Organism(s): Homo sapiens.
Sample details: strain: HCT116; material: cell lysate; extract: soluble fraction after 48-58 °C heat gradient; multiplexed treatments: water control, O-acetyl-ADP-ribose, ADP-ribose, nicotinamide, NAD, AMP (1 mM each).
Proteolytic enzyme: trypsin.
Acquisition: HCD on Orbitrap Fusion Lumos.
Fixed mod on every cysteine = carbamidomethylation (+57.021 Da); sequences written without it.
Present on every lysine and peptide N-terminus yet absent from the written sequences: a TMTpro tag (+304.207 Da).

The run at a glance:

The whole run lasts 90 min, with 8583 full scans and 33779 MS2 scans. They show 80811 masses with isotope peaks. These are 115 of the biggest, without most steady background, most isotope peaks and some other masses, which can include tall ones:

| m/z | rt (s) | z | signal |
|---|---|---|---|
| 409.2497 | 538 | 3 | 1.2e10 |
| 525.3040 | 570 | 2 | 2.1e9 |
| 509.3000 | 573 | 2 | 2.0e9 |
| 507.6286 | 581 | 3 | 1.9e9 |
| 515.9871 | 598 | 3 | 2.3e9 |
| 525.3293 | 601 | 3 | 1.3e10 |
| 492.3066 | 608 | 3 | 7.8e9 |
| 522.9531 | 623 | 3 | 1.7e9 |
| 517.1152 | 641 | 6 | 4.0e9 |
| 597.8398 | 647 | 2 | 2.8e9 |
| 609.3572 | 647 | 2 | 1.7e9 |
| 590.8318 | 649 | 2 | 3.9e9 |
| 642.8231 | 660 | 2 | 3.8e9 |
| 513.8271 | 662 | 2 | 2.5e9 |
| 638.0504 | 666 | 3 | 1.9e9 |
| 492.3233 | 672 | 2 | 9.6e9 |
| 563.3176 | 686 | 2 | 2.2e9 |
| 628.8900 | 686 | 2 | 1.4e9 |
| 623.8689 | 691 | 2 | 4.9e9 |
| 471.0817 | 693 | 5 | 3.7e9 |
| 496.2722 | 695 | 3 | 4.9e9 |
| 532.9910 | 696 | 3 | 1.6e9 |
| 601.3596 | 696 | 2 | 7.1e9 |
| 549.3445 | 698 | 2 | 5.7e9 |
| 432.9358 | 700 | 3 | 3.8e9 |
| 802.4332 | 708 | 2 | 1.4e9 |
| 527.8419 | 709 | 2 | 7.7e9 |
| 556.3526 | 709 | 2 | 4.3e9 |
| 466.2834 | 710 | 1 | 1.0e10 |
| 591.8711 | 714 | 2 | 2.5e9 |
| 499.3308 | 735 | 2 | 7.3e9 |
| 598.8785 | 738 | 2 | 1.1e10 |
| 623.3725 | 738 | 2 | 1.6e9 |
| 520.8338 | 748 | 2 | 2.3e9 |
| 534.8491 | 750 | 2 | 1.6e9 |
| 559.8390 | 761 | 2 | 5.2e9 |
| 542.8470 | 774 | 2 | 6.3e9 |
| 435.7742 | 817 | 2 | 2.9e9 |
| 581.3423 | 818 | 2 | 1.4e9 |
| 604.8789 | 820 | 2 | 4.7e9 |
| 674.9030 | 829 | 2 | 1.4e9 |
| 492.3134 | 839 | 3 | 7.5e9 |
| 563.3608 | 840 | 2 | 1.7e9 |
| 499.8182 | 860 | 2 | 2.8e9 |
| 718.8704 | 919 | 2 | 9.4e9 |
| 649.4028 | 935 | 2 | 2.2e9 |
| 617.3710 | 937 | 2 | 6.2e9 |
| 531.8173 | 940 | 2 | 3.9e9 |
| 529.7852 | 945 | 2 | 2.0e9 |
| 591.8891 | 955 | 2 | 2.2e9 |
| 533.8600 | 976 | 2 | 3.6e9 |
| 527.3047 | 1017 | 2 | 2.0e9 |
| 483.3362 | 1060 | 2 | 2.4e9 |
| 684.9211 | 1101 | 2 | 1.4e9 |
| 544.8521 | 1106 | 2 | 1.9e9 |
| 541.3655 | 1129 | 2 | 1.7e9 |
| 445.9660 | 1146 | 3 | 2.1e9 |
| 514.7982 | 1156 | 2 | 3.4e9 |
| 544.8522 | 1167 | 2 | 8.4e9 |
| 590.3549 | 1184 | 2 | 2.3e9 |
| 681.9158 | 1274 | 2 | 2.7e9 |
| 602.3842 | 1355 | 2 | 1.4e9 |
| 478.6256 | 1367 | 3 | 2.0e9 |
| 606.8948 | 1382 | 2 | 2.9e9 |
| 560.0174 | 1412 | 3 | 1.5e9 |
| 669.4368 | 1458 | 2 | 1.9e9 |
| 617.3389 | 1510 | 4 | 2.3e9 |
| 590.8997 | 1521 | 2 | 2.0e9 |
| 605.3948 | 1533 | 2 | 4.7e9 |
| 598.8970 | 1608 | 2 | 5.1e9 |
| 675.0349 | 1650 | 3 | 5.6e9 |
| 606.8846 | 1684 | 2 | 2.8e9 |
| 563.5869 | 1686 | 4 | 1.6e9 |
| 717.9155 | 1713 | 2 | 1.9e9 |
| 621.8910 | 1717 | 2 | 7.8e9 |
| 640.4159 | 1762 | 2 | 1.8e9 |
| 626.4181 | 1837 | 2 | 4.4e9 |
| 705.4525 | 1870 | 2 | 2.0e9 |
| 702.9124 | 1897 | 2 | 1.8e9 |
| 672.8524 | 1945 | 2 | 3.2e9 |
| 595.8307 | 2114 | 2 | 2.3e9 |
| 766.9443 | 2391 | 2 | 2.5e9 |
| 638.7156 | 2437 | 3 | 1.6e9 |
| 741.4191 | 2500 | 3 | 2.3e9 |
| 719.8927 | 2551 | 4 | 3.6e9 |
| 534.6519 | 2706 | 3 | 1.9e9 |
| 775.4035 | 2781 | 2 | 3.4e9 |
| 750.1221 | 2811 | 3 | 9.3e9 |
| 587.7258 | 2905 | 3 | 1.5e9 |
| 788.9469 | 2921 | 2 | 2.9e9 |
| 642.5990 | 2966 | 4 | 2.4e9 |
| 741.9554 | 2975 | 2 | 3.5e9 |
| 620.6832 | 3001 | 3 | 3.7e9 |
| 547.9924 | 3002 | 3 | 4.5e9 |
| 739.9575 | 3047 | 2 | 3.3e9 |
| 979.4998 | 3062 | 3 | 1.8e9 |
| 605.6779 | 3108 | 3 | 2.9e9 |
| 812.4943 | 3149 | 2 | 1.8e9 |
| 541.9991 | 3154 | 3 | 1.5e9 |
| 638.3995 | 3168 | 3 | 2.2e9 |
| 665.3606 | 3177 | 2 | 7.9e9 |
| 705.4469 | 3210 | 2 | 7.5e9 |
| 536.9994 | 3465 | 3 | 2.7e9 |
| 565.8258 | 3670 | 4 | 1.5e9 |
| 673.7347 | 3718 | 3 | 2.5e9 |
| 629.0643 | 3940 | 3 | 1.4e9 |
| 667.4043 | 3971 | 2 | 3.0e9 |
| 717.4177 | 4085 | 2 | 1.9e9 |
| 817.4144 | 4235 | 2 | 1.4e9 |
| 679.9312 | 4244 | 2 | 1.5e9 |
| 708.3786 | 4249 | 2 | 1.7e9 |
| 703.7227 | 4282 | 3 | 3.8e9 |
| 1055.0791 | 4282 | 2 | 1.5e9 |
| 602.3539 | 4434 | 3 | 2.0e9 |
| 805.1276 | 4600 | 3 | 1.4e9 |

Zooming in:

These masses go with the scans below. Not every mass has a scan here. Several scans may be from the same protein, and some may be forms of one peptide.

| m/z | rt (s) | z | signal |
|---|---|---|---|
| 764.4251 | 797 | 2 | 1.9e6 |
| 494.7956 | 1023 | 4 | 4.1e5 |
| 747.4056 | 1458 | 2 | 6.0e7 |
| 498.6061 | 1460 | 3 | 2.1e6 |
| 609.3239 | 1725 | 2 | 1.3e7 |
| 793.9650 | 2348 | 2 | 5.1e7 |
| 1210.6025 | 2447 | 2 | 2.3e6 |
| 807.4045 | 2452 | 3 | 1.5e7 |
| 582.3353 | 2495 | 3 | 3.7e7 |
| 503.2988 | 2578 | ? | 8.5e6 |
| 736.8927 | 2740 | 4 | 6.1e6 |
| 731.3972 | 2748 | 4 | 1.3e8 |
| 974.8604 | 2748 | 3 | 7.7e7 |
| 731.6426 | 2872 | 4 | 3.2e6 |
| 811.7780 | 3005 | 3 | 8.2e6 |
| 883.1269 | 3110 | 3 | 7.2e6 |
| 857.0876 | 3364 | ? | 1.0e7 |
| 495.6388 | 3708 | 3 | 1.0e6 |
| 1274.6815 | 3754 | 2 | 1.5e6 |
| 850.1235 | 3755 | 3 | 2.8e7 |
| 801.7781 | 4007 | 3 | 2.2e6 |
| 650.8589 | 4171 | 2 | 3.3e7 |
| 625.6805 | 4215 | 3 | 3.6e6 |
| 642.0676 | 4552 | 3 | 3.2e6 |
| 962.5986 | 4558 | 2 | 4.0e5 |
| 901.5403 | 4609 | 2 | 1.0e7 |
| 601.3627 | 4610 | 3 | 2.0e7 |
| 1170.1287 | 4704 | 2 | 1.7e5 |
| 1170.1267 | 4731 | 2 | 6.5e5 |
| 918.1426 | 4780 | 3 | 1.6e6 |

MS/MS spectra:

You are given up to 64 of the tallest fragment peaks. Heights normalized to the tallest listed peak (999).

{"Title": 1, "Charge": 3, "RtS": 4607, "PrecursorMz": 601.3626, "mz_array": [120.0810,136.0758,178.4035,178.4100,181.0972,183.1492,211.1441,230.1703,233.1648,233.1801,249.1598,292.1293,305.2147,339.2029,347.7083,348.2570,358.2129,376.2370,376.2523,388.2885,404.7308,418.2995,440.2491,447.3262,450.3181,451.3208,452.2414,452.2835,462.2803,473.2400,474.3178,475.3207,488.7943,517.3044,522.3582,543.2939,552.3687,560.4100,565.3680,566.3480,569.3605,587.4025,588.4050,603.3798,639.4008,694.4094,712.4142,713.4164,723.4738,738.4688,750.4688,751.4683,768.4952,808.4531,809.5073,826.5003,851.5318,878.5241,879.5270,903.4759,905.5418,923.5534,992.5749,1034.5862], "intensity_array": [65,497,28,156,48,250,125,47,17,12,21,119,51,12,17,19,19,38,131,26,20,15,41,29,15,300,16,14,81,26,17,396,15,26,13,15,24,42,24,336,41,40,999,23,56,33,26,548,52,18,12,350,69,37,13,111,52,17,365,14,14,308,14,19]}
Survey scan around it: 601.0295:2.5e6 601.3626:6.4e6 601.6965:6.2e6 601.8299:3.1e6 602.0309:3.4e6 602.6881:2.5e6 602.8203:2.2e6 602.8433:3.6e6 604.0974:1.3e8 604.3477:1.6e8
Peptide call: AVLYQPLFDK (prob. 99%)
From: Nucleosome assembly protein 1-like 1 (NAP1L1, P55209)
Matched peaks: 588.4050 [b3] | 713.4164 [y3] | 136.0758 [imm(Y)] | 475.3207 [b2] | 879.5270 [b5] | 751.4683 [b4] | 566.3480 [y2] | 923.5534 [y5] | 451.3208 [y1] | 183.1492 [internal PL-CO] | 376.2523 [b1] | 211.1441 [internal PL] | 292.1293 [internal YQ] | 826.5003 [y4] | 462.2803 [y5^2+] | 120.0810 [imm(F)] | 723.4738 [a4] | 851.5318 [a5] | 305.2147 [intact tag] | 560.4100 [a3] | 447.3262 [a2] | 473.2400 [internal PLFD] | 517.3044 [y6-H2O^2+] | 348.2570 [a1] | 1034.5862 [y6-NH3] | 358.2129 [internal PLF] | 905.5418 [y5-H2O] | 339.2029 [internal QPL]

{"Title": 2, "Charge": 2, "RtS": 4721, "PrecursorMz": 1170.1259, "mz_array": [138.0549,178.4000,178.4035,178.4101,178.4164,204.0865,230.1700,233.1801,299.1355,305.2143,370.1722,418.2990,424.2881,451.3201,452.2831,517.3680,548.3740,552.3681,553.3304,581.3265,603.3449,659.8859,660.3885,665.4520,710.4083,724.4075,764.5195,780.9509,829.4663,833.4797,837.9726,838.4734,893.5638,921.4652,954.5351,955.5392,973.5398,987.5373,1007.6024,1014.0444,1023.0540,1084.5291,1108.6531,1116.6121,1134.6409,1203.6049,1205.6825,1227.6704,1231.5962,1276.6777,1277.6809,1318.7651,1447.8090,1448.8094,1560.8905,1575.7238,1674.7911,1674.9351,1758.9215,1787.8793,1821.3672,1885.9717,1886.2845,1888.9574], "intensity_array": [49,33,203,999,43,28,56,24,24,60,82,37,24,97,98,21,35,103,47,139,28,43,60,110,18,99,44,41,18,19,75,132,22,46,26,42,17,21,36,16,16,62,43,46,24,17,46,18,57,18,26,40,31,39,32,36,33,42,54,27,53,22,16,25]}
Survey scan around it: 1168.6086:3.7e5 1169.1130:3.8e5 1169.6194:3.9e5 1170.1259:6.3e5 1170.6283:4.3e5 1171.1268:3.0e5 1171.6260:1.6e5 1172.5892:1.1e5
Peptide call: FEPNEYFTNEVLTK (prob. 99%)
From: Nucleosome assembly protein 1-like 1 (NAP1L1, P55209)
Matched peaks: 581.3265 [b2] | 665.4520 [y3] | 552.3681 [y2] | 452.2831 [b1] | 451.3201 [y1] | 1084.5291 [b6] | 305.2143 [intact tag] | 1231.5962 [b7] | 1758.9215 [y12] | 553.3304 [a2] | 921.4652 [b5] | 764.5195 [y4] | 1108.6531 [y7] | 1575.7238 [b10] | 1007.6024 [y6] | 1674.7911 [b11] | 1787.8793 [b12] | 424.2881 [a1] | 893.5638 [y5] | 1203.6049 [a7]

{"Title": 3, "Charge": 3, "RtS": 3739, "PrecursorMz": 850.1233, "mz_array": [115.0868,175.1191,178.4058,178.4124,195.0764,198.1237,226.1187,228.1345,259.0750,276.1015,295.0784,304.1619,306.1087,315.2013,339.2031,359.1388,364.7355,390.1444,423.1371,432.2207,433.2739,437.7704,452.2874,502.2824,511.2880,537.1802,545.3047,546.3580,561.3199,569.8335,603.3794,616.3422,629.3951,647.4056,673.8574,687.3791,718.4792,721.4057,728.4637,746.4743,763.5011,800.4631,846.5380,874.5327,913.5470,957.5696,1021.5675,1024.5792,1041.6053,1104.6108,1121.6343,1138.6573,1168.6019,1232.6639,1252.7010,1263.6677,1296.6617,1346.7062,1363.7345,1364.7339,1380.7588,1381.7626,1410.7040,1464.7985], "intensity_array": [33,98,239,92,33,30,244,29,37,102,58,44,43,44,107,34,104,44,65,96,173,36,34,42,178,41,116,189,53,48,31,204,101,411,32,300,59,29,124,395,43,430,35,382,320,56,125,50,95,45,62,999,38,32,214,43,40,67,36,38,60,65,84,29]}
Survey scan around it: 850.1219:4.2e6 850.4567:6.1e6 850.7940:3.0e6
Peptide call: QLTVQM[+15.9949]M[+15.9949]QNPQILAALQER (prob. 99%)
From: Nucleosome assembly protein 1-like 1 (NAP1L1, P55209)
Matched peaks: 1138.6573 [y10] | 800.4631 [y7] | 647.4056 [b3] | 746.4743 [b4] | 874.5327 [b5] | 913.5470 [y8] | 687.3791 [y6] | 226.1187 [internal PQ] | 1252.7010 [y11] | 616.3422 [y5] | 546.3580 [b2] | 433.2739 [b1] | 1021.5675 [b6] | 728.4637 [b4-H2O] | 545.3047 [y4] | 339.2031 [internal PQI] | 276.1015 [internal QM[+15.9949]] | 629.3951 [b3-H2O] | 175.1191 [y1] | 432.2207 [y3] | 1041.6053 [y9] | 1410.7040 [b9] | 1346.7062 [b9-CH4SO] | 1381.7626 [y12 iso1] | 423.1371 [internal QM[+15.9949]M[+15.9949]] | 1121.6343 [y10-NH3] | 1380.7588 [y12] | 718.4792 [a4] | 295.0784 [internal M[+15.9949]M[+15.9949]] | 957.5696 [b6-CH4SO] | 561.3199 [y10-NH3^2+] | 1024.5792 [y9-NH3] | 569.8335 [y10^2+] | 1104.6108 [b7-CH4SO] | 304.1619 [y2] | 390.1444 [internal M[+15.9949]QN] | 537.1802 [internal M[+15.9949]M[+15.9949]QN] | 1296.6617 [b8] | 1364.7339 [y12-NH3 iso1] | 1168.6019 [b7] | 1363.7345 [y12-NH3] | 846.5380 [a5] | 452.2874 [internal PQIL] | 1232.6639 [b8-CH4SO] | 198.1237 [internal PQ-CO] | 228.1345 [internal VQ]

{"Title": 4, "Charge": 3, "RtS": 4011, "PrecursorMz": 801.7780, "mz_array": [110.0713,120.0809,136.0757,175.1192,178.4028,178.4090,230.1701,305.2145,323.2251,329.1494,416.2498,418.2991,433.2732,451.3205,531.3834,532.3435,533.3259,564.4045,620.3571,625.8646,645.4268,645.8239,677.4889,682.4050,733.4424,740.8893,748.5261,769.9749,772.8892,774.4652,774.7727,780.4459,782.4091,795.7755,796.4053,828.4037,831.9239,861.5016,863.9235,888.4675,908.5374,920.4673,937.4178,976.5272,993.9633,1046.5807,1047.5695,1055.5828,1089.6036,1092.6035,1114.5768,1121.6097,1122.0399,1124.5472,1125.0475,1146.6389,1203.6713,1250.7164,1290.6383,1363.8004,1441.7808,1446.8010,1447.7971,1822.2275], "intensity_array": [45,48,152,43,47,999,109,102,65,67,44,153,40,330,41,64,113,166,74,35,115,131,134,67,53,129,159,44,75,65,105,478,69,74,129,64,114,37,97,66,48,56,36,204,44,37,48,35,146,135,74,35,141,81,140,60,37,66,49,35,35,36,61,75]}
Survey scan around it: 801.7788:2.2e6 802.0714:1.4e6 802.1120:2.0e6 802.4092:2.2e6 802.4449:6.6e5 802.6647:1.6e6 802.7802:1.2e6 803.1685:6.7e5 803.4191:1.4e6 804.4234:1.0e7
Peptide call: none found

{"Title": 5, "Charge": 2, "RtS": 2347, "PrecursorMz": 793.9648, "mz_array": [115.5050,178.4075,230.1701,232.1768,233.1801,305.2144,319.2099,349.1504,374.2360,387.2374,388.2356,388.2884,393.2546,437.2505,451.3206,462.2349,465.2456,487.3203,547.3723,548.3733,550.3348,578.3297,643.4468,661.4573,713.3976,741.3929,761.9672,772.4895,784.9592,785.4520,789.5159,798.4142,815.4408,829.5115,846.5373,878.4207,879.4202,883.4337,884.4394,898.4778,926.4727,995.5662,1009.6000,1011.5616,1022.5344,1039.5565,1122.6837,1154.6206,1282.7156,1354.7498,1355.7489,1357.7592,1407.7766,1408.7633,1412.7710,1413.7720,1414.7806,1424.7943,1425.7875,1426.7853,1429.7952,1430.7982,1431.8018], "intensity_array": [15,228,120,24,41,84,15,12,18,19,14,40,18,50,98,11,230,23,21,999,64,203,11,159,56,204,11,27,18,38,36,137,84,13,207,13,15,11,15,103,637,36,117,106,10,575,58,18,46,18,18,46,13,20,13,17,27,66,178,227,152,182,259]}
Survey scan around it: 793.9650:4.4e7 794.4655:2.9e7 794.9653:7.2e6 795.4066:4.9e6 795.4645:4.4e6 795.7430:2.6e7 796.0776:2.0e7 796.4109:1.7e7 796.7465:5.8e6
Peptide call: CLYGQLPK (prob. 99%)
From: Glutathione S-transferase P (GSTP1, P09211)
Matched peaks: 548.3733 [y2] | 926.4727 [b5] | 1039.5565 [b6] | 465.2456 [b1] | 846.5373 [y5] | 741.3929 [b3] | 578.3297 [b2] | 661.4573 [y3] | 798.4142 [b4] | 1009.6000 [y6] | 1011.5616 [a6] | 898.4778 [a5] | 451.3206 [y1] | 305.2144 [intact tag] | 550.3348 [a2] | 1122.6837 [y7] | 713.3976 [a3] | 437.2505 [a1] | 785.4520 [prec-NH3^2+] | 789.5159 [y4] | 772.4895 [y4-NH3] | 784.9592 [prec-H2O^2+] | 829.5115 [y5-NH3] | 349.1504 [internal YGQ] | 462.2349 [internal LYGQ] | 643.4468 [y3-H2O] | 1022.5344 [b6-NH3]

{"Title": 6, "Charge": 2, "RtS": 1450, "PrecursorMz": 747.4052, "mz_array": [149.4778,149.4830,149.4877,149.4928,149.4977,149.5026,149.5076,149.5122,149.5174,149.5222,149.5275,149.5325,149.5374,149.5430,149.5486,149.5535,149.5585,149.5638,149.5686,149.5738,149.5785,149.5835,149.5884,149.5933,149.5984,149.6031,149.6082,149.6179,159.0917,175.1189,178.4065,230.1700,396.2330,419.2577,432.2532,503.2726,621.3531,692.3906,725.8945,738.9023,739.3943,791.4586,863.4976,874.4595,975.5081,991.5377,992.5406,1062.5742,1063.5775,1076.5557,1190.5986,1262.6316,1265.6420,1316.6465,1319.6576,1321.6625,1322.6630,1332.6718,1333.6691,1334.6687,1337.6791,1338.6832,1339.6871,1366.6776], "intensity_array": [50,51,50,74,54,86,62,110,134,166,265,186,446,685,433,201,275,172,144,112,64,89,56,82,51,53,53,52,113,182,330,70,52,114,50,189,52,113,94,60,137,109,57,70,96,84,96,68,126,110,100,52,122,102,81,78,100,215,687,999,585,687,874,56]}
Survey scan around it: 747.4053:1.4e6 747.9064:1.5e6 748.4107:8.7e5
Peptide call: NTTAVAEAWAR (prob. 85%)
From: Tubulin alpha-1C chain (TUBA1C, Q9BQE3)
Matched peaks: 503.2726 [y4] | 175.1189 [y1] | 419.2577 [b1] | 692.3906 [b4] | 159.0917 [imm(W)] | 791.4586 [b5] | 992.5406 [b7 iso1] | 991.5377 [b7] | 1062.5742 [b8] | 621.3531 [b3]

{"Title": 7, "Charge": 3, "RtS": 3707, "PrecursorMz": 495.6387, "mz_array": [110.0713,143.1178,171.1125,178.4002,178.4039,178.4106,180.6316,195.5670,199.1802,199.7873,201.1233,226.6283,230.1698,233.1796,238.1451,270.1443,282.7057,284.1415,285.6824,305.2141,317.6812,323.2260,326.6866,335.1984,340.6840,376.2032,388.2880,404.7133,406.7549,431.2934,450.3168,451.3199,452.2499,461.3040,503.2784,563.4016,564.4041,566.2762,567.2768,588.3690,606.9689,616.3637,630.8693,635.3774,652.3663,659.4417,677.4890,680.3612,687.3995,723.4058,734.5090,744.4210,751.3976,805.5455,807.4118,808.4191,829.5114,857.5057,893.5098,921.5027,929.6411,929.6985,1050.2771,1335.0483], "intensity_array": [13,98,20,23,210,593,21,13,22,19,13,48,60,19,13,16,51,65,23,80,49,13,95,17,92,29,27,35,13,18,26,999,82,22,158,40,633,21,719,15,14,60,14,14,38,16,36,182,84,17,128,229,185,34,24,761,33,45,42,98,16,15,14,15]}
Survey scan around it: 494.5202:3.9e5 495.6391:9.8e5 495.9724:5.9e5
Peptide call: M[+15.9949]DLAGLLK (prob. 99%)
From: 1-acyl-sn-glycerol-3-phosphate acyltransferase delta (AGPAT4, Q9NRZ5)
Matched peaks: 451.3199 [y1] | 808.4191 [b5] | 567.2768 [b2] | 564.4041 [y2] | 744.4210 [b5-CH4SO] | 751.3976 [b4] | 680.3612 [b3] | 503.2784 [b2-CH4SO] | 734.5090 [y4] | 143.1178 [internal GL-CO] | 921.5027 [b6] | 687.3995 [b4-CH4SO] | 452.2499 [b1] | 305.2141 [intact tag] | 616.3637 [b3-CH4SO] | 282.7057 [y2^2+] | 857.5057 [b6-CH4SO] | 893.5098 [a6] | 652.3663 [a3] | 677.4890 [y3] | 805.5455 [y5] | 171.1125 [internal GL] | 723.4058 [a4]

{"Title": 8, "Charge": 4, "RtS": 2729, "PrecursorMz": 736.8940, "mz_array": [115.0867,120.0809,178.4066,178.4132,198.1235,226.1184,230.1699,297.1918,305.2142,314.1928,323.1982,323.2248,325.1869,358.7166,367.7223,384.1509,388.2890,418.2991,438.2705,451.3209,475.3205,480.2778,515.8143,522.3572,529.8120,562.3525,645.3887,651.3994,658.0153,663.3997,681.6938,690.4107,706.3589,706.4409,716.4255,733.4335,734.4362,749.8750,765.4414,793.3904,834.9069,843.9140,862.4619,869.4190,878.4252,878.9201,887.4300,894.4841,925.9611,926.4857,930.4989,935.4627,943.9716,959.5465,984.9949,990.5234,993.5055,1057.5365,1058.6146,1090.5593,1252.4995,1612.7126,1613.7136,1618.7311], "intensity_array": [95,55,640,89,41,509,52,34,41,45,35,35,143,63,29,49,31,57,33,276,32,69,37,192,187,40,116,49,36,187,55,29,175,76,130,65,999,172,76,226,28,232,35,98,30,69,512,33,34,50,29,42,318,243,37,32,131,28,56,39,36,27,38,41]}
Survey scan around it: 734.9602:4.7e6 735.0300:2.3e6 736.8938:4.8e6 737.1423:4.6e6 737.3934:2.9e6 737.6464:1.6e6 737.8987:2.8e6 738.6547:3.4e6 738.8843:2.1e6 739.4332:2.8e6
Peptide call: LGSTAPQVLSTSSPAQQAENEAK and a sodium ion in place of a proton (+21.982 Da), position not fixed by the fragments (prob. 90%)
From: NSFL1 cofactor p47 (NSFL1C, Q9UNZ2)
Matched peaks: 734.4362 [b5] | 887.4300 [y14^2+] | 226.1184 [internal PQ] | 943.9716 [y15^2+] | 451.3209 [y1] | 959.5465 [b7] | 843.9140 [y13^2+] | 793.3904 [y12^2+] | 522.3572 [y2] | 663.3997 [b4] | 706.3589 [y10^2+] | 749.8750 [y11^2+] | 325.1869 [internal PQV] | 993.5055 [y16^2+] | 716.4255 [b5-H2O] | 645.3887 [b4-H2O] | 706.4409 [a5] | 765.4414 [y4] | 878.9201 [y14-NH3^2+] | 418.2991 [b1] | 1058.6146 [b8] | 651.3994 [y3] | 935.4627 [y15-NH3^2+] | 198.1235 [internal PQ-CO] | 305.2142 [intact tag] | 562.3525 [b3] | 984.9949 [y16-NH3^2+] | 438.2705 [internal PQVL] | 475.3205 [b2] | 878.4252 [y14-H2O^2+] | 1057.5365 [y17^2+] | 834.9069 [y13-H2O^2+]

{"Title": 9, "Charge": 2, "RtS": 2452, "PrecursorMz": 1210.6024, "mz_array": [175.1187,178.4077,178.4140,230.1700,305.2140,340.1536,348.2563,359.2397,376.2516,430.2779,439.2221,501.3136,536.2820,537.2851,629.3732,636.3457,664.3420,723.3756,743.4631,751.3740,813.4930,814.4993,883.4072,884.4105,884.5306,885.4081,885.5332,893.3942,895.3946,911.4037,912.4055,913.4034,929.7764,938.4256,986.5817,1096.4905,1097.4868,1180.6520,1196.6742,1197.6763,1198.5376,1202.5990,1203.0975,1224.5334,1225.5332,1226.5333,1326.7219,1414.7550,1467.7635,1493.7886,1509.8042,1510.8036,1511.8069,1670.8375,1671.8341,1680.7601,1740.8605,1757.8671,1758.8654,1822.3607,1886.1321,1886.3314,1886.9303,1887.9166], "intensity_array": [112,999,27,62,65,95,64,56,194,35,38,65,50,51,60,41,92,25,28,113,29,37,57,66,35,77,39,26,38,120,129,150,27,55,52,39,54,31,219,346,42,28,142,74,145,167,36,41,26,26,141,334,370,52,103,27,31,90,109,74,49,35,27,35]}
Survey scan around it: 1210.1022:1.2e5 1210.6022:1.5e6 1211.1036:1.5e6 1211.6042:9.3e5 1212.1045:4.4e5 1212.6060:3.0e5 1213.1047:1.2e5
Peptide call: ACQSCPSEPNTAALQAALAR (prob. 99%)
From: Importin-4 (IPO4, Q8TEX9)
Matched peaks: 1196.6742 [y12] | 376.2516 [b1] | 913.4034 [b5 iso2] | 1509.8042 [y15] | 912.4055 [b5 iso1] | 911.4037 [b5] | 751.3740 [b4] | 175.1187 [y1] | 664.3420 [b3] | 1224.5334 [b8] | 305.2140 [intact tag] | 501.3136 [y5] | 348.2563 [a1] | 629.3732 [y6] | 883.4072 [a5] | 359.2397 [y3] | 536.2820 [b2] | 636.3457 [a3] | 885.5332 [y9 iso1] | 884.5306 [y9] | 430.2779 [y4] | 813.4930 [y8] | 893.3942 [b5-H2O] | 723.3756 [a4]

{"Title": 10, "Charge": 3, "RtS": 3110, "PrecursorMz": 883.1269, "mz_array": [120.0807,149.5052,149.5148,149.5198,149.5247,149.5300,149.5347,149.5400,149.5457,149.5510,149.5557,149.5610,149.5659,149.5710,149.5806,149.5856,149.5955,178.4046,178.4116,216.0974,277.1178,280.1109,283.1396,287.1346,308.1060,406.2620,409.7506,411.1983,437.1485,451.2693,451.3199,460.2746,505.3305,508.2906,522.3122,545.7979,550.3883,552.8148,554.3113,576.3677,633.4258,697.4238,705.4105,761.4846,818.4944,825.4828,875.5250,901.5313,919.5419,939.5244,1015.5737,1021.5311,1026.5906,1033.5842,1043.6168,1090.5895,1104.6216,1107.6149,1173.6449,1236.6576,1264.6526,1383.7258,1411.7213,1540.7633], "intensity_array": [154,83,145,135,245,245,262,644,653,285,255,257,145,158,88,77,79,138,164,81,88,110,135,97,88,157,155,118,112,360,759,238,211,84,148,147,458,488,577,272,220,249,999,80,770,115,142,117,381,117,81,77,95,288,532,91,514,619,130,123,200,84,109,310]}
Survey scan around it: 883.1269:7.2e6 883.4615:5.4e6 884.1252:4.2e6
Peptide call: TVAEITNACFEPANQM[+15.9949]VK (prob. 99%)
From: Tubulin alpha-1C chain (TUBA1C, Q9BQE3)
Matched peaks: 705.4105 [b4] | 818.4944 [b5] | 451.3199 [y1] | 1107.6149 [y7] | 554.3113 [y7^2+] | 1043.6168 [y7-CH4SO] | 1104.6216 [b8] | 550.3883 [y2] | 919.5419 [b6] | 1540.7633 [b11] | 1033.5842 [b7] | 576.3677 [b3] | 697.4238 [y3] | 633.4258 [y3-CH4SO] | 505.3305 [b2] | 1264.6526 [b9] | 406.2620 [b1] | 120.0807 [imm(F)] | 522.3122 [y7-CH4SO^2+] | 545.7979 [y7-NH3^2+] | 875.5250 [y5-CH4SO] | 283.1396 [internal PAN] | 1236.6576 [y8] | 411.1983 [internal PANQ] | 901.5313 [b6-H2O] | 939.5244 [y5] | 825.4828 [y4] | 437.1485 [internal CFE] | 280.1109 [internal CF-CO] | 1411.7213 [b10] | 287.1346 [internal TNA] | 1090.5895 [y7-NH3] | 277.1178 [internal FE] | 308.1060 [internal CF] | 1383.7258 [y9] | 1015.5737 [b7-H2O] | 216.0974 [internal TN] | 761.4846 [y4-CH4SO]

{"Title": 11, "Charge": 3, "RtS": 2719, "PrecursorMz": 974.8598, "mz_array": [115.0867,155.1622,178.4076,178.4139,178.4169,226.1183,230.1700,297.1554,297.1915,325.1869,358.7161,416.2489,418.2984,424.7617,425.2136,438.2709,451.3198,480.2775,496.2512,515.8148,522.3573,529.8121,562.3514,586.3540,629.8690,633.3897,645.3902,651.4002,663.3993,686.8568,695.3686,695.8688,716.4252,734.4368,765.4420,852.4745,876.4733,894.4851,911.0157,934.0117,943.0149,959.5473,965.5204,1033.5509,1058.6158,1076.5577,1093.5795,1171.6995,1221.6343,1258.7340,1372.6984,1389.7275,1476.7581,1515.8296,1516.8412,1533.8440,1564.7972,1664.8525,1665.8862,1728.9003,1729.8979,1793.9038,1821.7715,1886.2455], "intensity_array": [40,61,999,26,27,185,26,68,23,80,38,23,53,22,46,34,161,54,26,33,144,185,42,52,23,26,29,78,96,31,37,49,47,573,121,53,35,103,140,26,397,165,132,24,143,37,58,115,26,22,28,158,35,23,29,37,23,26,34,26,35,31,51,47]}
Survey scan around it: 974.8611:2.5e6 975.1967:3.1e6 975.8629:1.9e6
Compared with scan 8, this peptide measures about 21.99 Da lighter. Shared peaks include scan 8's b4, b5, b7, b8, y1, y2, y3 and y4. Moved by the same mass, divided by the ion's charge: that scan's y10^2+ to 695.3686.
Peptide call: LGSTAPQVLSTSSPAQQAENEAK (prob. 99%)
From: NSFL1 cofactor p47 (NSFL1C, Q9UNZ2)
Matched peaks: 734.4368 [b5] | 226.1183 [internal PQ] | 959.5473 [b7] | 451.3198 [y1] | 1389.7275 [y10] | 522.3573 [y2] | 1058.6158 [b8] | 965.5204 [y6] | 765.4420 [y4] | 1171.6995 [b9] | 894.4851 [y5] | 663.3993 [b4] | 325.1869 [internal PQV] | 651.4002 [y3] | 297.1554 [internal APQ] | 1093.5795 [y7] | 418.2984 [b1] | 695.8688 [y10^2+ iso1] | 716.4252 [b5-H2O] | 425.2136 [internal PAQQ] | 562.3514 [b3] | 695.3686 [y10^2+] | 1533.8440 [b13] | 1076.5577 [y7-NH3] | 1476.7581 [y11] | 876.4733 [y5-H2O] | 438.2709 [internal PQVL] | 686.8568 [y10-NH3^2+] | 1516.8412 [b13-H2O iso1] | 645.3902 [b4-H2O] | 1372.6984 [y10-NH3] | 633.3897 [y3-H2O] | 1664.8525 [y13] | 496.2512 [internal PAQQA] | 1221.6343 [y8] | 1515.8296 [b13-H2O] | 1258.7340 [b10]

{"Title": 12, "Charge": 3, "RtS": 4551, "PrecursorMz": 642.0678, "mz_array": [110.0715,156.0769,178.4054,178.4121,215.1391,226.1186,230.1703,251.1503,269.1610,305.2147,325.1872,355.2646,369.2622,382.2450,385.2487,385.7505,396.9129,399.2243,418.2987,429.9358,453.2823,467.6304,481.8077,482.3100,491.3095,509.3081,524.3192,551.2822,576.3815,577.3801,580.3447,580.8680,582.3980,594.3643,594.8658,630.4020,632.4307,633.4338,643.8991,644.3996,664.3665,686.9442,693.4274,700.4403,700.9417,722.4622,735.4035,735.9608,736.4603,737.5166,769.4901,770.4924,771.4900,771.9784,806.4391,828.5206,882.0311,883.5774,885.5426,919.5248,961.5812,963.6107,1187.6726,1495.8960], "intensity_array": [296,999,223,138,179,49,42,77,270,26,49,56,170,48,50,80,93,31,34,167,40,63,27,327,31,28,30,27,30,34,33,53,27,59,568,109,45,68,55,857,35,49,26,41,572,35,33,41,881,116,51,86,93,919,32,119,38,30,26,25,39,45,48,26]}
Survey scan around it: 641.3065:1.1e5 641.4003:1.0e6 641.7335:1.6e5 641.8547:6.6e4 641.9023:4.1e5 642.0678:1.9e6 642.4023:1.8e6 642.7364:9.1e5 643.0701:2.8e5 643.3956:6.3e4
Peptide call: KPEPQVLAALLH (prob. 99%)
From: Importin-4 (IPO4, Q8TEX9)
Matched peaks: 156.0769 [y1] | 771.9784 [b9^2+] | 644.3996 [b6^2+] | 700.9417 [b7^2+] | 594.8658 [b5^2+] | 482.3100 [b3^2+] | 110.0715 [imm(H)] | 269.1610 [y2] | 369.2622 [b1^2+] | 828.5206 [b10^2+] | 737.5166 [b1] | 251.1503 [y2-H2O] | 325.1872 [internal PQV] | 226.1186 [internal PQ] | 382.2450 [y3] | 1187.6726 [y11] | 963.6107 [b3] | 453.2823 [y4] | 961.5812 [y9] | 664.3665 [internal PEPQVL] | 580.3447 [internal PQVLAA] | 524.3192 [y5] | 509.3081 [internal PQVLA] | 551.2822 [internal PEPQV] | 305.2147 [intact tag]

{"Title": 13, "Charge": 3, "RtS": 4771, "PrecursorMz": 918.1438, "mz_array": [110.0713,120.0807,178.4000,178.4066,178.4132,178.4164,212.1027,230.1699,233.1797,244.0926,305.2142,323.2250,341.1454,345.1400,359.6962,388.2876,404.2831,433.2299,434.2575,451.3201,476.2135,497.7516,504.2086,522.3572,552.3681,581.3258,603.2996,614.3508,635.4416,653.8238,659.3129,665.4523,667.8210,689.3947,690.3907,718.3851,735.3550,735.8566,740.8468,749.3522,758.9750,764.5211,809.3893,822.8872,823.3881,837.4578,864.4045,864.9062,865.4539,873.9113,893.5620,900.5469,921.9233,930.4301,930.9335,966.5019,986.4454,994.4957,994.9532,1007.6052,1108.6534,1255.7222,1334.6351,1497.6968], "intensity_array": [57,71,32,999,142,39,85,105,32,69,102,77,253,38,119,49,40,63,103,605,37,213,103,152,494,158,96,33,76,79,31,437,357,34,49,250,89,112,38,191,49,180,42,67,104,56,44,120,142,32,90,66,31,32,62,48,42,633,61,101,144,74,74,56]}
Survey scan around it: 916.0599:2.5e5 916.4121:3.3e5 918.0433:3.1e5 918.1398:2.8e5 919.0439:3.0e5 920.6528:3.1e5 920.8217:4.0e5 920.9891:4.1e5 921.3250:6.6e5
Relative to scan 2, the neutral mass is about 413.17 Da heavier. Recurring here: scan 2's y1, y2, y3, y4, y5, y6 and y7. Moved by the same mass: that scan's b1 to 865.4539 (b4 here), b2 to 994.4957 (b5 here), b5 to 1334.6351 (b8 here), b6 to 1497.6968 (b9 here).
Peptide call: EFHFEPNEYFTNEVLTK (prob. 99%)
From: Nucleosome assembly protein 1-like 1 (NAP1L1, P55209)
Matched peaks: 994.4957 [b5] | 451.3201 [y1] | 552.3681 [y2] | 665.4523 [y3] | 667.8210 [b8^2+] | 341.1454 [internal EPN] | 718.3851 [b3] | 497.7516 [b5^2+] | 749.3522 [b9^2+] | 764.5211 [y4] | 581.3258 [b2] | 1108.6534 [y7] | 865.4539 [b4] | 359.6962 [b3^2+] | 823.3881 [b10^2+ iso1] | 434.2575 [b1] | 504.2086 [internal PNEY] | 305.2142 [intact tag] | 1007.6052 [y6] | 603.2996 [b7^2+] | 893.5620 [y5] | 212.1027 [internal PN] | 1334.6351 [b8] | 1255.7222 [y8] | 120.0807 [imm(F)] | 244.0926 [internal NE] | 822.8872 [b10^2+] | 433.2299 [b4^2+] | 930.9335 [b12^2+ iso1] | 994.9532 [b13^2+] | 110.0713 [imm(H)] | 1497.6968 [b9] | 837.4578 [a4] | 690.3907 [a3] | 966.5019 [a5] | 864.4045 [b11-H2O^2+] | 986.4454 [b13-NH3^2+] | 345.1400 [internal TNE] | 930.4301 [b12^2+] | 921.9233 [b12-NH3^2+] | 659.3129 [b8-NH3^2+]

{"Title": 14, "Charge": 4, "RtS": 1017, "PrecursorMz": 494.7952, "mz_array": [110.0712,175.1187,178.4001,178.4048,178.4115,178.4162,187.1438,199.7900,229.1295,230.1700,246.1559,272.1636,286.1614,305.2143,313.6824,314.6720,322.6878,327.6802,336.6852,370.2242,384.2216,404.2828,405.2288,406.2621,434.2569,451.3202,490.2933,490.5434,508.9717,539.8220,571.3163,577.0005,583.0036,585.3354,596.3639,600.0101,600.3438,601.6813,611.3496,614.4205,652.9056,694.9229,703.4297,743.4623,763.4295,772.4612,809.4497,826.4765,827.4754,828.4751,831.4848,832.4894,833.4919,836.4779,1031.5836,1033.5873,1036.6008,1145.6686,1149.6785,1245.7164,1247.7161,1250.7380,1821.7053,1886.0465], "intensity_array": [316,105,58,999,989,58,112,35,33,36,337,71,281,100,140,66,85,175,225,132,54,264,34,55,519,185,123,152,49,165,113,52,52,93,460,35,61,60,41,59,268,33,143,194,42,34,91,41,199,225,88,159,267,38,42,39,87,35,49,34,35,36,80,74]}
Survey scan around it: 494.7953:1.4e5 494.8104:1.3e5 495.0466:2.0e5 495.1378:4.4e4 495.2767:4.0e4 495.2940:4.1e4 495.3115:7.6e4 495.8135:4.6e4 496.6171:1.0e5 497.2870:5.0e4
Peptide call: EHTILLRPTCK (prob. 99%)
From: Methionine aminopeptidase 2 (METAP2, P50579)
Matched peaks: 434.2569 [b1] | 596.3639 [y7^2+] | 110.0712 [imm(H)] | 286.1614 [b2^2+] | 652.9056 [y8^2+] | 336.6852 [b3^2+] | 451.3202 [y1] | 327.6802 [b3-H2O^2+] | 539.8220 [y6^2+] | 490.5434 [prec-NH3^4+] | 703.4297 [y9^2+] | 490.2933 [prec-H2O^4+] | 571.3163 [b2] | 305.2143 [intact tag] | 809.4497 [y4] | 406.2621 [a1] | 384.2216 [b4-H2O^2+] | 763.4295 [b10^2+] | 611.3496 [y2] | 405.2288 [y4^2+] | 694.9229 [y9-NH3^2+]

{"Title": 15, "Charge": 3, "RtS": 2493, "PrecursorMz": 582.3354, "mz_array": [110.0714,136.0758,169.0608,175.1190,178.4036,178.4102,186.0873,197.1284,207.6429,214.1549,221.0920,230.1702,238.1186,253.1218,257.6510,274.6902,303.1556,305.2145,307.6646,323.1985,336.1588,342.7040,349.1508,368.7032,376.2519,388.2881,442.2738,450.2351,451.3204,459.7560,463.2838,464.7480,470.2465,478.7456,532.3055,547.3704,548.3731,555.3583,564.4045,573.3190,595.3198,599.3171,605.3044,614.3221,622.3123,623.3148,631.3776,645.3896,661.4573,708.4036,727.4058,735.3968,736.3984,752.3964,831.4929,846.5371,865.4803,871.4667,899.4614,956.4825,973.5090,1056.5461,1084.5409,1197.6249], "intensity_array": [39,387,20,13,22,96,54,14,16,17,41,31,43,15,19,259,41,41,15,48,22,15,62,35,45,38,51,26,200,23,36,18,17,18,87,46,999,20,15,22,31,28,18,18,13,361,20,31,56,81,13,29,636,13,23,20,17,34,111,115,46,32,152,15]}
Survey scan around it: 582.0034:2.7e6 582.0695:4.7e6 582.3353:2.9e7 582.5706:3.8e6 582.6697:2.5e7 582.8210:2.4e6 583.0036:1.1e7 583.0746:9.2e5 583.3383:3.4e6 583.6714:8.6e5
Relative to scan 5, the neutral mass is about 158.07 Da heavier. The peaks in common include scan 5's y1, y2, y3 and y5. Shifted by that mass: scan 5's b1 to 623.3148 (b3 here), b2 to 736.3984 (b4 here), b3 to 899.4614 (b5 here), b4 to 956.4825 (b6 here), b5 to 1084.5409 (b7 here).
Peptide call: ASCLYGQLPK (prob. 99%)
From: Glutathione S-transferase P (GSTP1, P09211)
Matched peaks: 548.3731 [y2] | 736.3984 [b4] | 136.0758 [imm(Y)] | 623.3148 [b3] | 274.6902 [y2^2+] | 451.3204 [y1] | 1084.5409 [b7] | 956.4825 [b6] | 899.4614 [b5] | 708.4036 [a4] | 349.1508 [internal YGQ] | 661.4573 [y3] | 186.0873 [internal GQ] | 376.2519 [b1] | 221.0920 [internal YG] | 305.2145 [intact tag] | 463.2838 [b2] | 871.4667 [a5] | 1056.5461 [a7] | 595.3198 [a3] | 846.5371 [y5] | 605.3044 [b3-H2O] | 1197.6249 [b8]

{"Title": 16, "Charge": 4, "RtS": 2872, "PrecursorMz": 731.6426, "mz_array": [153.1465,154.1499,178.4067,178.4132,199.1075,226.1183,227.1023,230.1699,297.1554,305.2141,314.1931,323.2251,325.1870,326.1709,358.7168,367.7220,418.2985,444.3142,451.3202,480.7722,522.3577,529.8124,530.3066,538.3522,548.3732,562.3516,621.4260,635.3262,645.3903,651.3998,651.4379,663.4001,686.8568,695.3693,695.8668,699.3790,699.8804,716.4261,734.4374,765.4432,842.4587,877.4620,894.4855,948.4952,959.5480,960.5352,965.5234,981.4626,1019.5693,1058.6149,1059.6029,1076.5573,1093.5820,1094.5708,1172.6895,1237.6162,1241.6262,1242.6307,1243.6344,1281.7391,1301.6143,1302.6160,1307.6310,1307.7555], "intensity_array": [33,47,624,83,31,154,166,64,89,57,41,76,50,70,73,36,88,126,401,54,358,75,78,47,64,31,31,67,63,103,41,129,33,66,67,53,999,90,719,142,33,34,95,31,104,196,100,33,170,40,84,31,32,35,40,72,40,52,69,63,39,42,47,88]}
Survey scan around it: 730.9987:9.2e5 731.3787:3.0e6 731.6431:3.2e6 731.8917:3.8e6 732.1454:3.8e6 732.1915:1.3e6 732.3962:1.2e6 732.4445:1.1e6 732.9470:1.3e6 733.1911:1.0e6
Compared with scan 11, the neutral mass is about 0.98 Da heavier. Shared peaks include scan 11's y1, y2, y3, y4, y5, y6, y7 and y10^2+. Moved by the same mass: that scan's b7 to 960.5352, b8 to 1059.6029, b9 to 1172.6895.
Peptide call: LGSTAPQ[+0.9840]VLSTSSPAQQAENEAK (prob. 95%)
From: NSFL1 cofactor p47 (NSFL1C, Q9UNZ2)
Matched peaks: 734.4374 [b5] | 451.3202 [y1] | 522.3577 [y2] | 960.5352 [b7] | 765.4432 [y4] | 663.4001 [b4] | 651.3998 [y3] | 965.5234 [y6] | 894.4855 [y5] | 716.4261 [b5-H2O] | 297.1554 [internal PAQ] | 418.2985 [b1] | 1059.6029 [b8] | 326.1709 [internal PQ[+0.9840]V] | 695.8668 [y10^2+ iso1] | 695.3693 [y10^2+] | 645.3903 [b4-H2O] | 305.2141 [intact tag] | 1172.6895 [b9] | 877.4620 [y5-NH3] | 686.8568 [y10-NH3^2+] | 1093.5820 [y7] | 948.4952 [y6-NH3] | 1076.5573 [y7-NH3] | 562.3516 [b3]

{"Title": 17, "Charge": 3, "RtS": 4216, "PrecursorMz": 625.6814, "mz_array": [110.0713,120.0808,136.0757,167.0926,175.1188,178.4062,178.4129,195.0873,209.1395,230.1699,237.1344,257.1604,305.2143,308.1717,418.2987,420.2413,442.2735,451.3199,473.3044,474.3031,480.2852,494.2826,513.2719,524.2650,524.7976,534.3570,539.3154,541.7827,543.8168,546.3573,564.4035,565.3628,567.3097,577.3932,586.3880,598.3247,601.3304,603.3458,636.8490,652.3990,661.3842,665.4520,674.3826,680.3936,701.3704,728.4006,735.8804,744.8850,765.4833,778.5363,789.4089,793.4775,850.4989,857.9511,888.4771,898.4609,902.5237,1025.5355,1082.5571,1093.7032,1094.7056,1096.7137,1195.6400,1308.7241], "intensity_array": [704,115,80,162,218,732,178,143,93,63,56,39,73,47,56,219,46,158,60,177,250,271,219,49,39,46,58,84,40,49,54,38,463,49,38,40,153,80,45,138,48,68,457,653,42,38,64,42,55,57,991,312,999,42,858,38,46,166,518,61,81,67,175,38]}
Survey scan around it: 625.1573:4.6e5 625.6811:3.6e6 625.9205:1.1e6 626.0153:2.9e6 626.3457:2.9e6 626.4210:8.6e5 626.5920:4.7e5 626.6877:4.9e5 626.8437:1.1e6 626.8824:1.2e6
Peptide call: DFLLGHVDAESLVR (prob. 99%)
From: Kelch-like protein 17 (KLHL17, Q6TDP4)
Matched peaks: 850.4989 [b5] | 789.4089 [y7] | 888.4771 [y8] | 110.0713 [imm(H)] | 680.3936 [b3] | 1082.5571 [y10] | 567.3097 [b2] | 674.3826 [y6] | 793.4775 [b4] | 494.2826 [b6^2+] | 420.2413 [b1] | 513.2719 [y9^2+] | 175.1188 [y1] | 474.3031 [y4] | 1195.6400 [y11] | 1025.5355 [y9] | 167.0926 [internal GH-CO] | 601.3304 [b8^2+] | 195.0873 [internal GH] | 652.3990 [a3] | 120.0808 [imm(F)] | 209.1395 [internal HV-CO] | 541.7827 [y10^2+] | 603.3458 [y5] | 305.2143 [intact tag] | 735.8804 [b11-H2O^2+] | 539.3154 [a2] | 237.1344 [internal HV] | 765.4833 [a4] | 308.1717 [internal LGH] | 636.8490 [b9^2+] | 701.3704 [b10^2+] | 744.8850 [b11^2+] | 598.3247 [y11^2+] | 543.8168 [b7^2+] | 257.1604 [y2-NH3] | 728.4006 [y13^2+] | 1308.7241 [y12]

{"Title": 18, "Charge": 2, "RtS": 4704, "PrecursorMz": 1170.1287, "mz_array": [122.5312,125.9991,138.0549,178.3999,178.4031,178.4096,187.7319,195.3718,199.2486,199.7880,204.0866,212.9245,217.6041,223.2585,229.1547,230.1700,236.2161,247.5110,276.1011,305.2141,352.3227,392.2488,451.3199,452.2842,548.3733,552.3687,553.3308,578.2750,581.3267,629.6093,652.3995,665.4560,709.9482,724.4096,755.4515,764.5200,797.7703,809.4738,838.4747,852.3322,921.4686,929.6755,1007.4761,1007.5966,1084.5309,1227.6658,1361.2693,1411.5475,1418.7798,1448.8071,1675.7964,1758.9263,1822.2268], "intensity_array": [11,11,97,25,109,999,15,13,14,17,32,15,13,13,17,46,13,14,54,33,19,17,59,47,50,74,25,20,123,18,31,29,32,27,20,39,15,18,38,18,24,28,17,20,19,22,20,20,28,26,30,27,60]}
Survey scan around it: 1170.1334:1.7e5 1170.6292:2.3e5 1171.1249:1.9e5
Same precursor as scan 2 and at about the same time. The peaks in common include scan 2's b5, b6, y1, y2, y3, y4, y6 and y12.
Peptide call: FEPNEYFTNEVLTK (prob. 99%)
From: Nucleosome assembly protein 1-like 1 (NAP1L1, P55209)
Matched peaks: 581.3267 [b2] | 552.3687 [y2] | 451.3199 [y1] | 452.2842 [b1] | 764.5200 [y4] | 305.2141 [intact tag] | 665.4560 [y3] | 1418.7798 [y9] | 1758.9263 [y12] | 553.3308 [a2] | 921.4686 [b5] | 1007.5966 [y6] | 1084.5309 [b6]

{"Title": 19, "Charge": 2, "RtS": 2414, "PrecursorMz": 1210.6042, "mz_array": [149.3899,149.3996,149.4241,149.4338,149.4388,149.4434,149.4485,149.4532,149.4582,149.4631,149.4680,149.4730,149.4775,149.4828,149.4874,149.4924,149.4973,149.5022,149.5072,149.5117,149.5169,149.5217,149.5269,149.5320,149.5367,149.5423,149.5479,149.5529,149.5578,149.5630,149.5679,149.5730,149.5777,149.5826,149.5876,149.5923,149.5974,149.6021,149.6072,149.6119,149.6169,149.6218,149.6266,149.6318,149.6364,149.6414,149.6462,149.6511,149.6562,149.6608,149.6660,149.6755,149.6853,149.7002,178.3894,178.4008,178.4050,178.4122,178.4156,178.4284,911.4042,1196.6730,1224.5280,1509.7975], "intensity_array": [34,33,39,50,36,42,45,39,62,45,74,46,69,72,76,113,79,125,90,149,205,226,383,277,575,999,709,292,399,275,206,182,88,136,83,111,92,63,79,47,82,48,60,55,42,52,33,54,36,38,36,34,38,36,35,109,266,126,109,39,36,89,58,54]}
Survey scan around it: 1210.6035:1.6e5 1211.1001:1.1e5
The same precursor as scan 9. The peaks in common include that scan's b5, b8, y12 and y15.
Peptide call: ACQSCPSEPNTAALQAALAR (prob. 60%)
From: Importin-4 (IPO4, Q8TEX9), if the peptide is right
Matched peaks: 1196.6730 [y12] | 1224.5280 [b8] | 1509.7975 [y15] | 911.4042 [b5]

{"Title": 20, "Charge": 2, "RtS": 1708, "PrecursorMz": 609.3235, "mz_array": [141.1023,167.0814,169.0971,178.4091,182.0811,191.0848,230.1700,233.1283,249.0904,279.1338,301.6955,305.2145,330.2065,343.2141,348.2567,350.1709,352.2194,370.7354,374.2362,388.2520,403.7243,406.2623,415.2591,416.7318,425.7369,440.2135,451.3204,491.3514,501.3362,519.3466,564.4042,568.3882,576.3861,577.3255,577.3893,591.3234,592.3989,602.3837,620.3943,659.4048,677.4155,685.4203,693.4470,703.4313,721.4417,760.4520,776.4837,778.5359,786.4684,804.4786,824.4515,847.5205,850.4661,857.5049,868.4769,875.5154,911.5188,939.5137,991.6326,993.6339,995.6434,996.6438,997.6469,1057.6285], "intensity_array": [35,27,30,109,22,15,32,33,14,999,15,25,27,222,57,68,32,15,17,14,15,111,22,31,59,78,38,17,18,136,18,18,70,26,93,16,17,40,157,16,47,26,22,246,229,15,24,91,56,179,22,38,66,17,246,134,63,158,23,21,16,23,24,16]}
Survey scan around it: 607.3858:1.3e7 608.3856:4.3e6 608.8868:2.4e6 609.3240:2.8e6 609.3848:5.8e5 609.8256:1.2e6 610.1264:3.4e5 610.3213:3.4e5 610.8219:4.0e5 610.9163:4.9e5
Peptide call: TLTTM[+15.9949]APY (prob. 99%)
From: Importin-4 (IPO4, Q8TEX9)
Matched peaks: 279.1338 [y2] | 703.4313 [b4-H2O] | 868.4769 [b5] | 721.4417 [b4] | 804.4786 [b5-CH4SO] | 939.5137 [b6] | 620.3943 [b3] | 519.3466 [b2] | 875.5154 [b6-CH4SO] | 406.2623 [b1] | 350.1709 [y3] | 850.4661 [b5-H2O] | 911.5188 [a6] | 602.3837 [b3-H2O] | 141.1023 [internal AP-CO] | 169.0971 [internal AP] | 577.3255 [prec-CH4SO^2+] | 305.2145 [intact tag] | 182.0811 [y1] | 693.4470 [a4] | 501.3362 [b2-H2O] | 491.3514 [a2] | 592.3989 [a3] | 249.0904 [internal TM[+15.9949]]

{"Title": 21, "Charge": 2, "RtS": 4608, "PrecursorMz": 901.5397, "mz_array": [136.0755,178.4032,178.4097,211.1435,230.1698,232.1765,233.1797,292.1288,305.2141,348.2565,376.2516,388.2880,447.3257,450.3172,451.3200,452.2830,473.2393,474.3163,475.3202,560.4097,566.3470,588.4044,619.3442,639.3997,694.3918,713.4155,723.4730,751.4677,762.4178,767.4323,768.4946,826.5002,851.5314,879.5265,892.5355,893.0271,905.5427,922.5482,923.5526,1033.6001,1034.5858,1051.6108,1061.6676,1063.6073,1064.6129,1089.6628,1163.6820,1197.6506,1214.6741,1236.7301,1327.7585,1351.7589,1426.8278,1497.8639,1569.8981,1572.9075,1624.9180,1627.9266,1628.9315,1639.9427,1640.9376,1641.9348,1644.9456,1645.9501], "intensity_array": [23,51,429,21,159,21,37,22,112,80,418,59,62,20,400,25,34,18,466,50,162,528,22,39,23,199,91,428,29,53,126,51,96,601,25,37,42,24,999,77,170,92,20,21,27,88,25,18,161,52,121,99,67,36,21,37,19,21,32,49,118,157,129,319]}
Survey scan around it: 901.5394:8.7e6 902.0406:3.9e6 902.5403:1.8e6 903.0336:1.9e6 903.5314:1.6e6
The same neutral mass as scan 1, in a different charge state and at about the same time. The peaks in common include scan 1's b3, b4, b5, y1, y2, y3, y4 and y5.
Peptide call: AVLYQPLFDK (prob. 99%)
From: Nucleosome assembly protein 1-like 1 (NAP1L1, P55209)
Matched peaks: 923.5526 [y5] | 879.5265 [b5] | 588.4044 [b3] | 475.3202 [b2] | 751.4677 [b4] | 376.2516 [b1] | 451.3200 [y1] | 713.4155 [y3] | 1034.5858 [y6-NH3] | 566.3470 [y2] | 1214.6741 [y7] | 1327.7585 [y8] | 305.2141 [intact tag] | 1351.7589 [b9] | 851.5314 [a5] | 1051.6108 [y6] | 723.4730 [a4] | 1089.6628 [b7] | 348.2565 [a1] | 1033.6001 [y6-H2O] | 1426.8278 [y9] | 447.3257 [a2] | 1236.7301 [b8] | 826.5002 [y4] | 560.4097 [a3] | 905.5427 [y5-H2O] | 893.0271 [prec-NH3^2+] | 473.2393 [internal PLFD] | 892.5355 [prec-H2O^2+] | 136.0755 [imm(Y)] | 292.1288 [internal YQ] | 211.1435 [internal PL] | 1061.6676 [a7] | 1197.6506 [y7-NH3]

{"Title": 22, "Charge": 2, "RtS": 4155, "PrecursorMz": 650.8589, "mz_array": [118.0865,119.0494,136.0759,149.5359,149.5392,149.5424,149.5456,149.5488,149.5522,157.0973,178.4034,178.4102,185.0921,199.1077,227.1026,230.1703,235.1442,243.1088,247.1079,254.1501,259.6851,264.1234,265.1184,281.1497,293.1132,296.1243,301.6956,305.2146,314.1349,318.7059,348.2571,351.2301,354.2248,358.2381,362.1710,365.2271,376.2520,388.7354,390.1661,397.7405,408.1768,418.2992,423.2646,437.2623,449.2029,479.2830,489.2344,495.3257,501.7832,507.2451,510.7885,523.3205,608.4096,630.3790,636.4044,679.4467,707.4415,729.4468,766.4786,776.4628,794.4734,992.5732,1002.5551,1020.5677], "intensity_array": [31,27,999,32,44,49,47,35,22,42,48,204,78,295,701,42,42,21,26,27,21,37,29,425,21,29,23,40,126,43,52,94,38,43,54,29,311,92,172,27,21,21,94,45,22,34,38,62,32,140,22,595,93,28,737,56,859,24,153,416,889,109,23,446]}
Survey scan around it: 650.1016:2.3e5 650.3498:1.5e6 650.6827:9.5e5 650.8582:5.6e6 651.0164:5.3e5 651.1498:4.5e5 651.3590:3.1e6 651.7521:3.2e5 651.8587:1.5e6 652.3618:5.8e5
Peptide call: AFLASPEYV (prob. 99%)
From: Glutathione S-transferase P (GSTP1, P09211)
Matched peaks: 136.0759 [imm(Y)] | 794.4734 [b5] | 707.4415 [b4] | 636.4044 [b3] | 227.1026 [internal PE] | 523.3205 [b2] | 1020.5677 [b7] | 281.1497 [y2] | 776.4628 [b5-H2O] | 376.2520 [b1] | 199.1077 [internal PE-CO] | 390.1661 [internal PEY] | 766.4786 [a5] | 507.2451 [y4] | 314.1349 [internal SPE] | 992.5732 [a7] | 608.4096 [a3] | 185.0921 [internal SP] | 495.3257 [a2] | 679.4467 [a4] | 348.2571 [a1] | 157.0973 [internal SP-CO] | 305.2146 [intact tag] | 489.2344 [y4-H2O] | 118.0865 [y1] | 296.1243 [internal SPE-H2O] | 265.1184 [internal EY-CO] | 1002.5551 [b7-H2O] | 293.1132 [internal EY]

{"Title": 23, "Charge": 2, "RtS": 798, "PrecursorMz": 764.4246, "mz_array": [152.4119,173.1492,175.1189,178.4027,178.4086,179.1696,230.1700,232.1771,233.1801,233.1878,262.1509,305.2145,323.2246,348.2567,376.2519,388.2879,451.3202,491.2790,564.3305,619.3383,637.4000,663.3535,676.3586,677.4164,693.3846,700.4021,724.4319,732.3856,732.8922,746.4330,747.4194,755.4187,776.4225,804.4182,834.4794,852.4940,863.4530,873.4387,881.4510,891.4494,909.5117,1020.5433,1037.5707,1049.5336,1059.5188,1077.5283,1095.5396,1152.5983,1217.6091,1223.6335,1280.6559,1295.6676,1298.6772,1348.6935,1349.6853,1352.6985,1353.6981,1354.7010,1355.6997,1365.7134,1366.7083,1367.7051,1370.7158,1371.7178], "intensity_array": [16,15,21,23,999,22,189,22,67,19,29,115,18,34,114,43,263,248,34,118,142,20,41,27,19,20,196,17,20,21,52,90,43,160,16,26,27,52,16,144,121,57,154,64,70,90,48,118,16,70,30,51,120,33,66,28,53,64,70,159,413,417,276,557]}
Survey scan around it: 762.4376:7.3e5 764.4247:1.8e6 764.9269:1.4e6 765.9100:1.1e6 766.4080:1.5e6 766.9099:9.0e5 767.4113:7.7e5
Peptide call: ADQGQSWK (prob. 99%)
From: Glutathione S-transferase P (GSTP1, P09211)
Matched peaks: 451.3202 [y1] | 491.2790 [b2] | 724.4319 [y3] | 804.4182 [b5] | 1037.5707 [y6] | 891.4494 [b6] | 637.4000 [y2] | 909.5117 [y5] | 619.3383 [b3] | 1152.5983 [y7] | 305.2145 [intact tag] | 376.2519 [b1] | 755.4187 [prec-H2O^2+] | 1077.5283 [b7] | 1059.5188 [b7-H2O] | 1049.5336 [a7] | 1020.5433 [y6-NH3] | 873.4387 [b6-H2O] | 776.4225 [a5] | 676.3586 [b4] | 348.2567 [a1] | 863.4530 [a6] | 852.4940 [y4] | 834.4794 [y4-H2O]

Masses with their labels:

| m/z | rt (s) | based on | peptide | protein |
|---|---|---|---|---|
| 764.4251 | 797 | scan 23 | ADQGQSWK | GSTP1 |
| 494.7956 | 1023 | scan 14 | EHTILLRPTCK | METAP2 |
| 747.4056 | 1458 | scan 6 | NTTAVAEAWAR | TUBA1C |
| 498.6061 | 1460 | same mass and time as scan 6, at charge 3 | NTTAVAEAWAR | TUBA1C |
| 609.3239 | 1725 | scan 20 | TLTTM[+15.9949]APY | IPO4 |
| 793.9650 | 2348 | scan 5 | CLYGQLPK | GSTP1 |
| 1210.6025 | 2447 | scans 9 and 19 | ACQSCPSEPNTAALQAALAR | IPO4 |
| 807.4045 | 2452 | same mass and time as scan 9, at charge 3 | ACQSCPSEPNTAALQAALAR | IPO4 |
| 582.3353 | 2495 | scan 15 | ASCLYGQLPK | GSTP1 |
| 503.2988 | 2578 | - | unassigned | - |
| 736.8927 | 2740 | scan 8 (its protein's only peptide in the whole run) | LGSTAPQVLSTSSPAQQAENEAK and a sodium ion in place of a proton (+21.982 Da), position not fixed by the fragments | NSFL1C (rests on one peptide) |
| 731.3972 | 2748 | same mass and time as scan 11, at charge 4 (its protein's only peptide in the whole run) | LGSTAPQVLSTSSPAQQAENEAK | NSFL1C (rests on one peptide) |
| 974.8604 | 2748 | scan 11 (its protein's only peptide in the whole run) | LGSTAPQVLSTSSPAQQAENEAK | NSFL1C (rests on one peptide) |
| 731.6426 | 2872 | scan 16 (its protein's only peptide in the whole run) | LGSTAPQ[+0.9840]VLSTSSPAQQAENEAK | NSFL1C (rests on one peptide) |
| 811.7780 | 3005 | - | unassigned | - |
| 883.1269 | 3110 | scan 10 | TVAEITNACFEPANQM[+15.9949]VK | TUBA1C |
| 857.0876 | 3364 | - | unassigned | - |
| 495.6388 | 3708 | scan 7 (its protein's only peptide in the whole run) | M[+15.9949]DLAGLLK | AGPAT4 (rests on one peptide) |
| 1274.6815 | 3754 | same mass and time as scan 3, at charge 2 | QLTVQM[+15.9949]M[+15.9949]QNPQILAALQER | NAP1L1 |
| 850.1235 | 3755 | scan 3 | QLTVQM[+15.9949]M[+15.9949]QNPQILAALQER | NAP1L1 |
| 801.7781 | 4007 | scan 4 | unassigned | - |
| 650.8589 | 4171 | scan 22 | AFLASPEYV | GSTP1 |
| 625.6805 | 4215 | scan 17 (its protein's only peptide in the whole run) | DFLLGHVDAESLVR | KLHL17 (rests on one peptide) |
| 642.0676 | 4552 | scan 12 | KPEPQVLAALLH | IPO4 |
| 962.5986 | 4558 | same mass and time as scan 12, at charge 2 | KPEPQVLAALLH | IPO4 |
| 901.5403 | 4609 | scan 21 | AVLYQPLFDK | NAP1L1 |
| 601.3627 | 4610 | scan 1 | AVLYQPLFDK | NAP1L1 |
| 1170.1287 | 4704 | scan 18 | FEPNEYFTNEVLTK | NAP1L1 |
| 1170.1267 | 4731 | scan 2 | FEPNEYFTNEVLTK | NAP1L1 |
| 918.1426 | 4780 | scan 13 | EFHFEPNEYFTNEVLTK | NAP1L1 |

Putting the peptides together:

- Scans 1, 2, 3, 13, 18 and 21: 4 peptides of Nucleosome assembly protein 1-like 1 (NAP1L1, P55209). These scans cover residues 37-55, 107-116 and 215-231 of its 391 residues.
- Scans 5, 15, 22 and 23: 4 peptides of Glutathione S-transferase P (GSTP1, P09211). These scans cover residues 23-30, 46-55 and 192-200 of its 210 residues.
- Scans 6 and 10: 2 peptides of Tubulin alpha-1C chain (TUBA1C, Q9BQE3). These scans cover residues 287-304 and 380-390 of its 449 residues.
- Scans 9, 12 and 20: 3 peptides of Importin-4 (IPO4, Q8TEX9). These scans cover residues 183-190, 731-750 and 976-987 of its 1081 residues. Scan 19 may belong here too.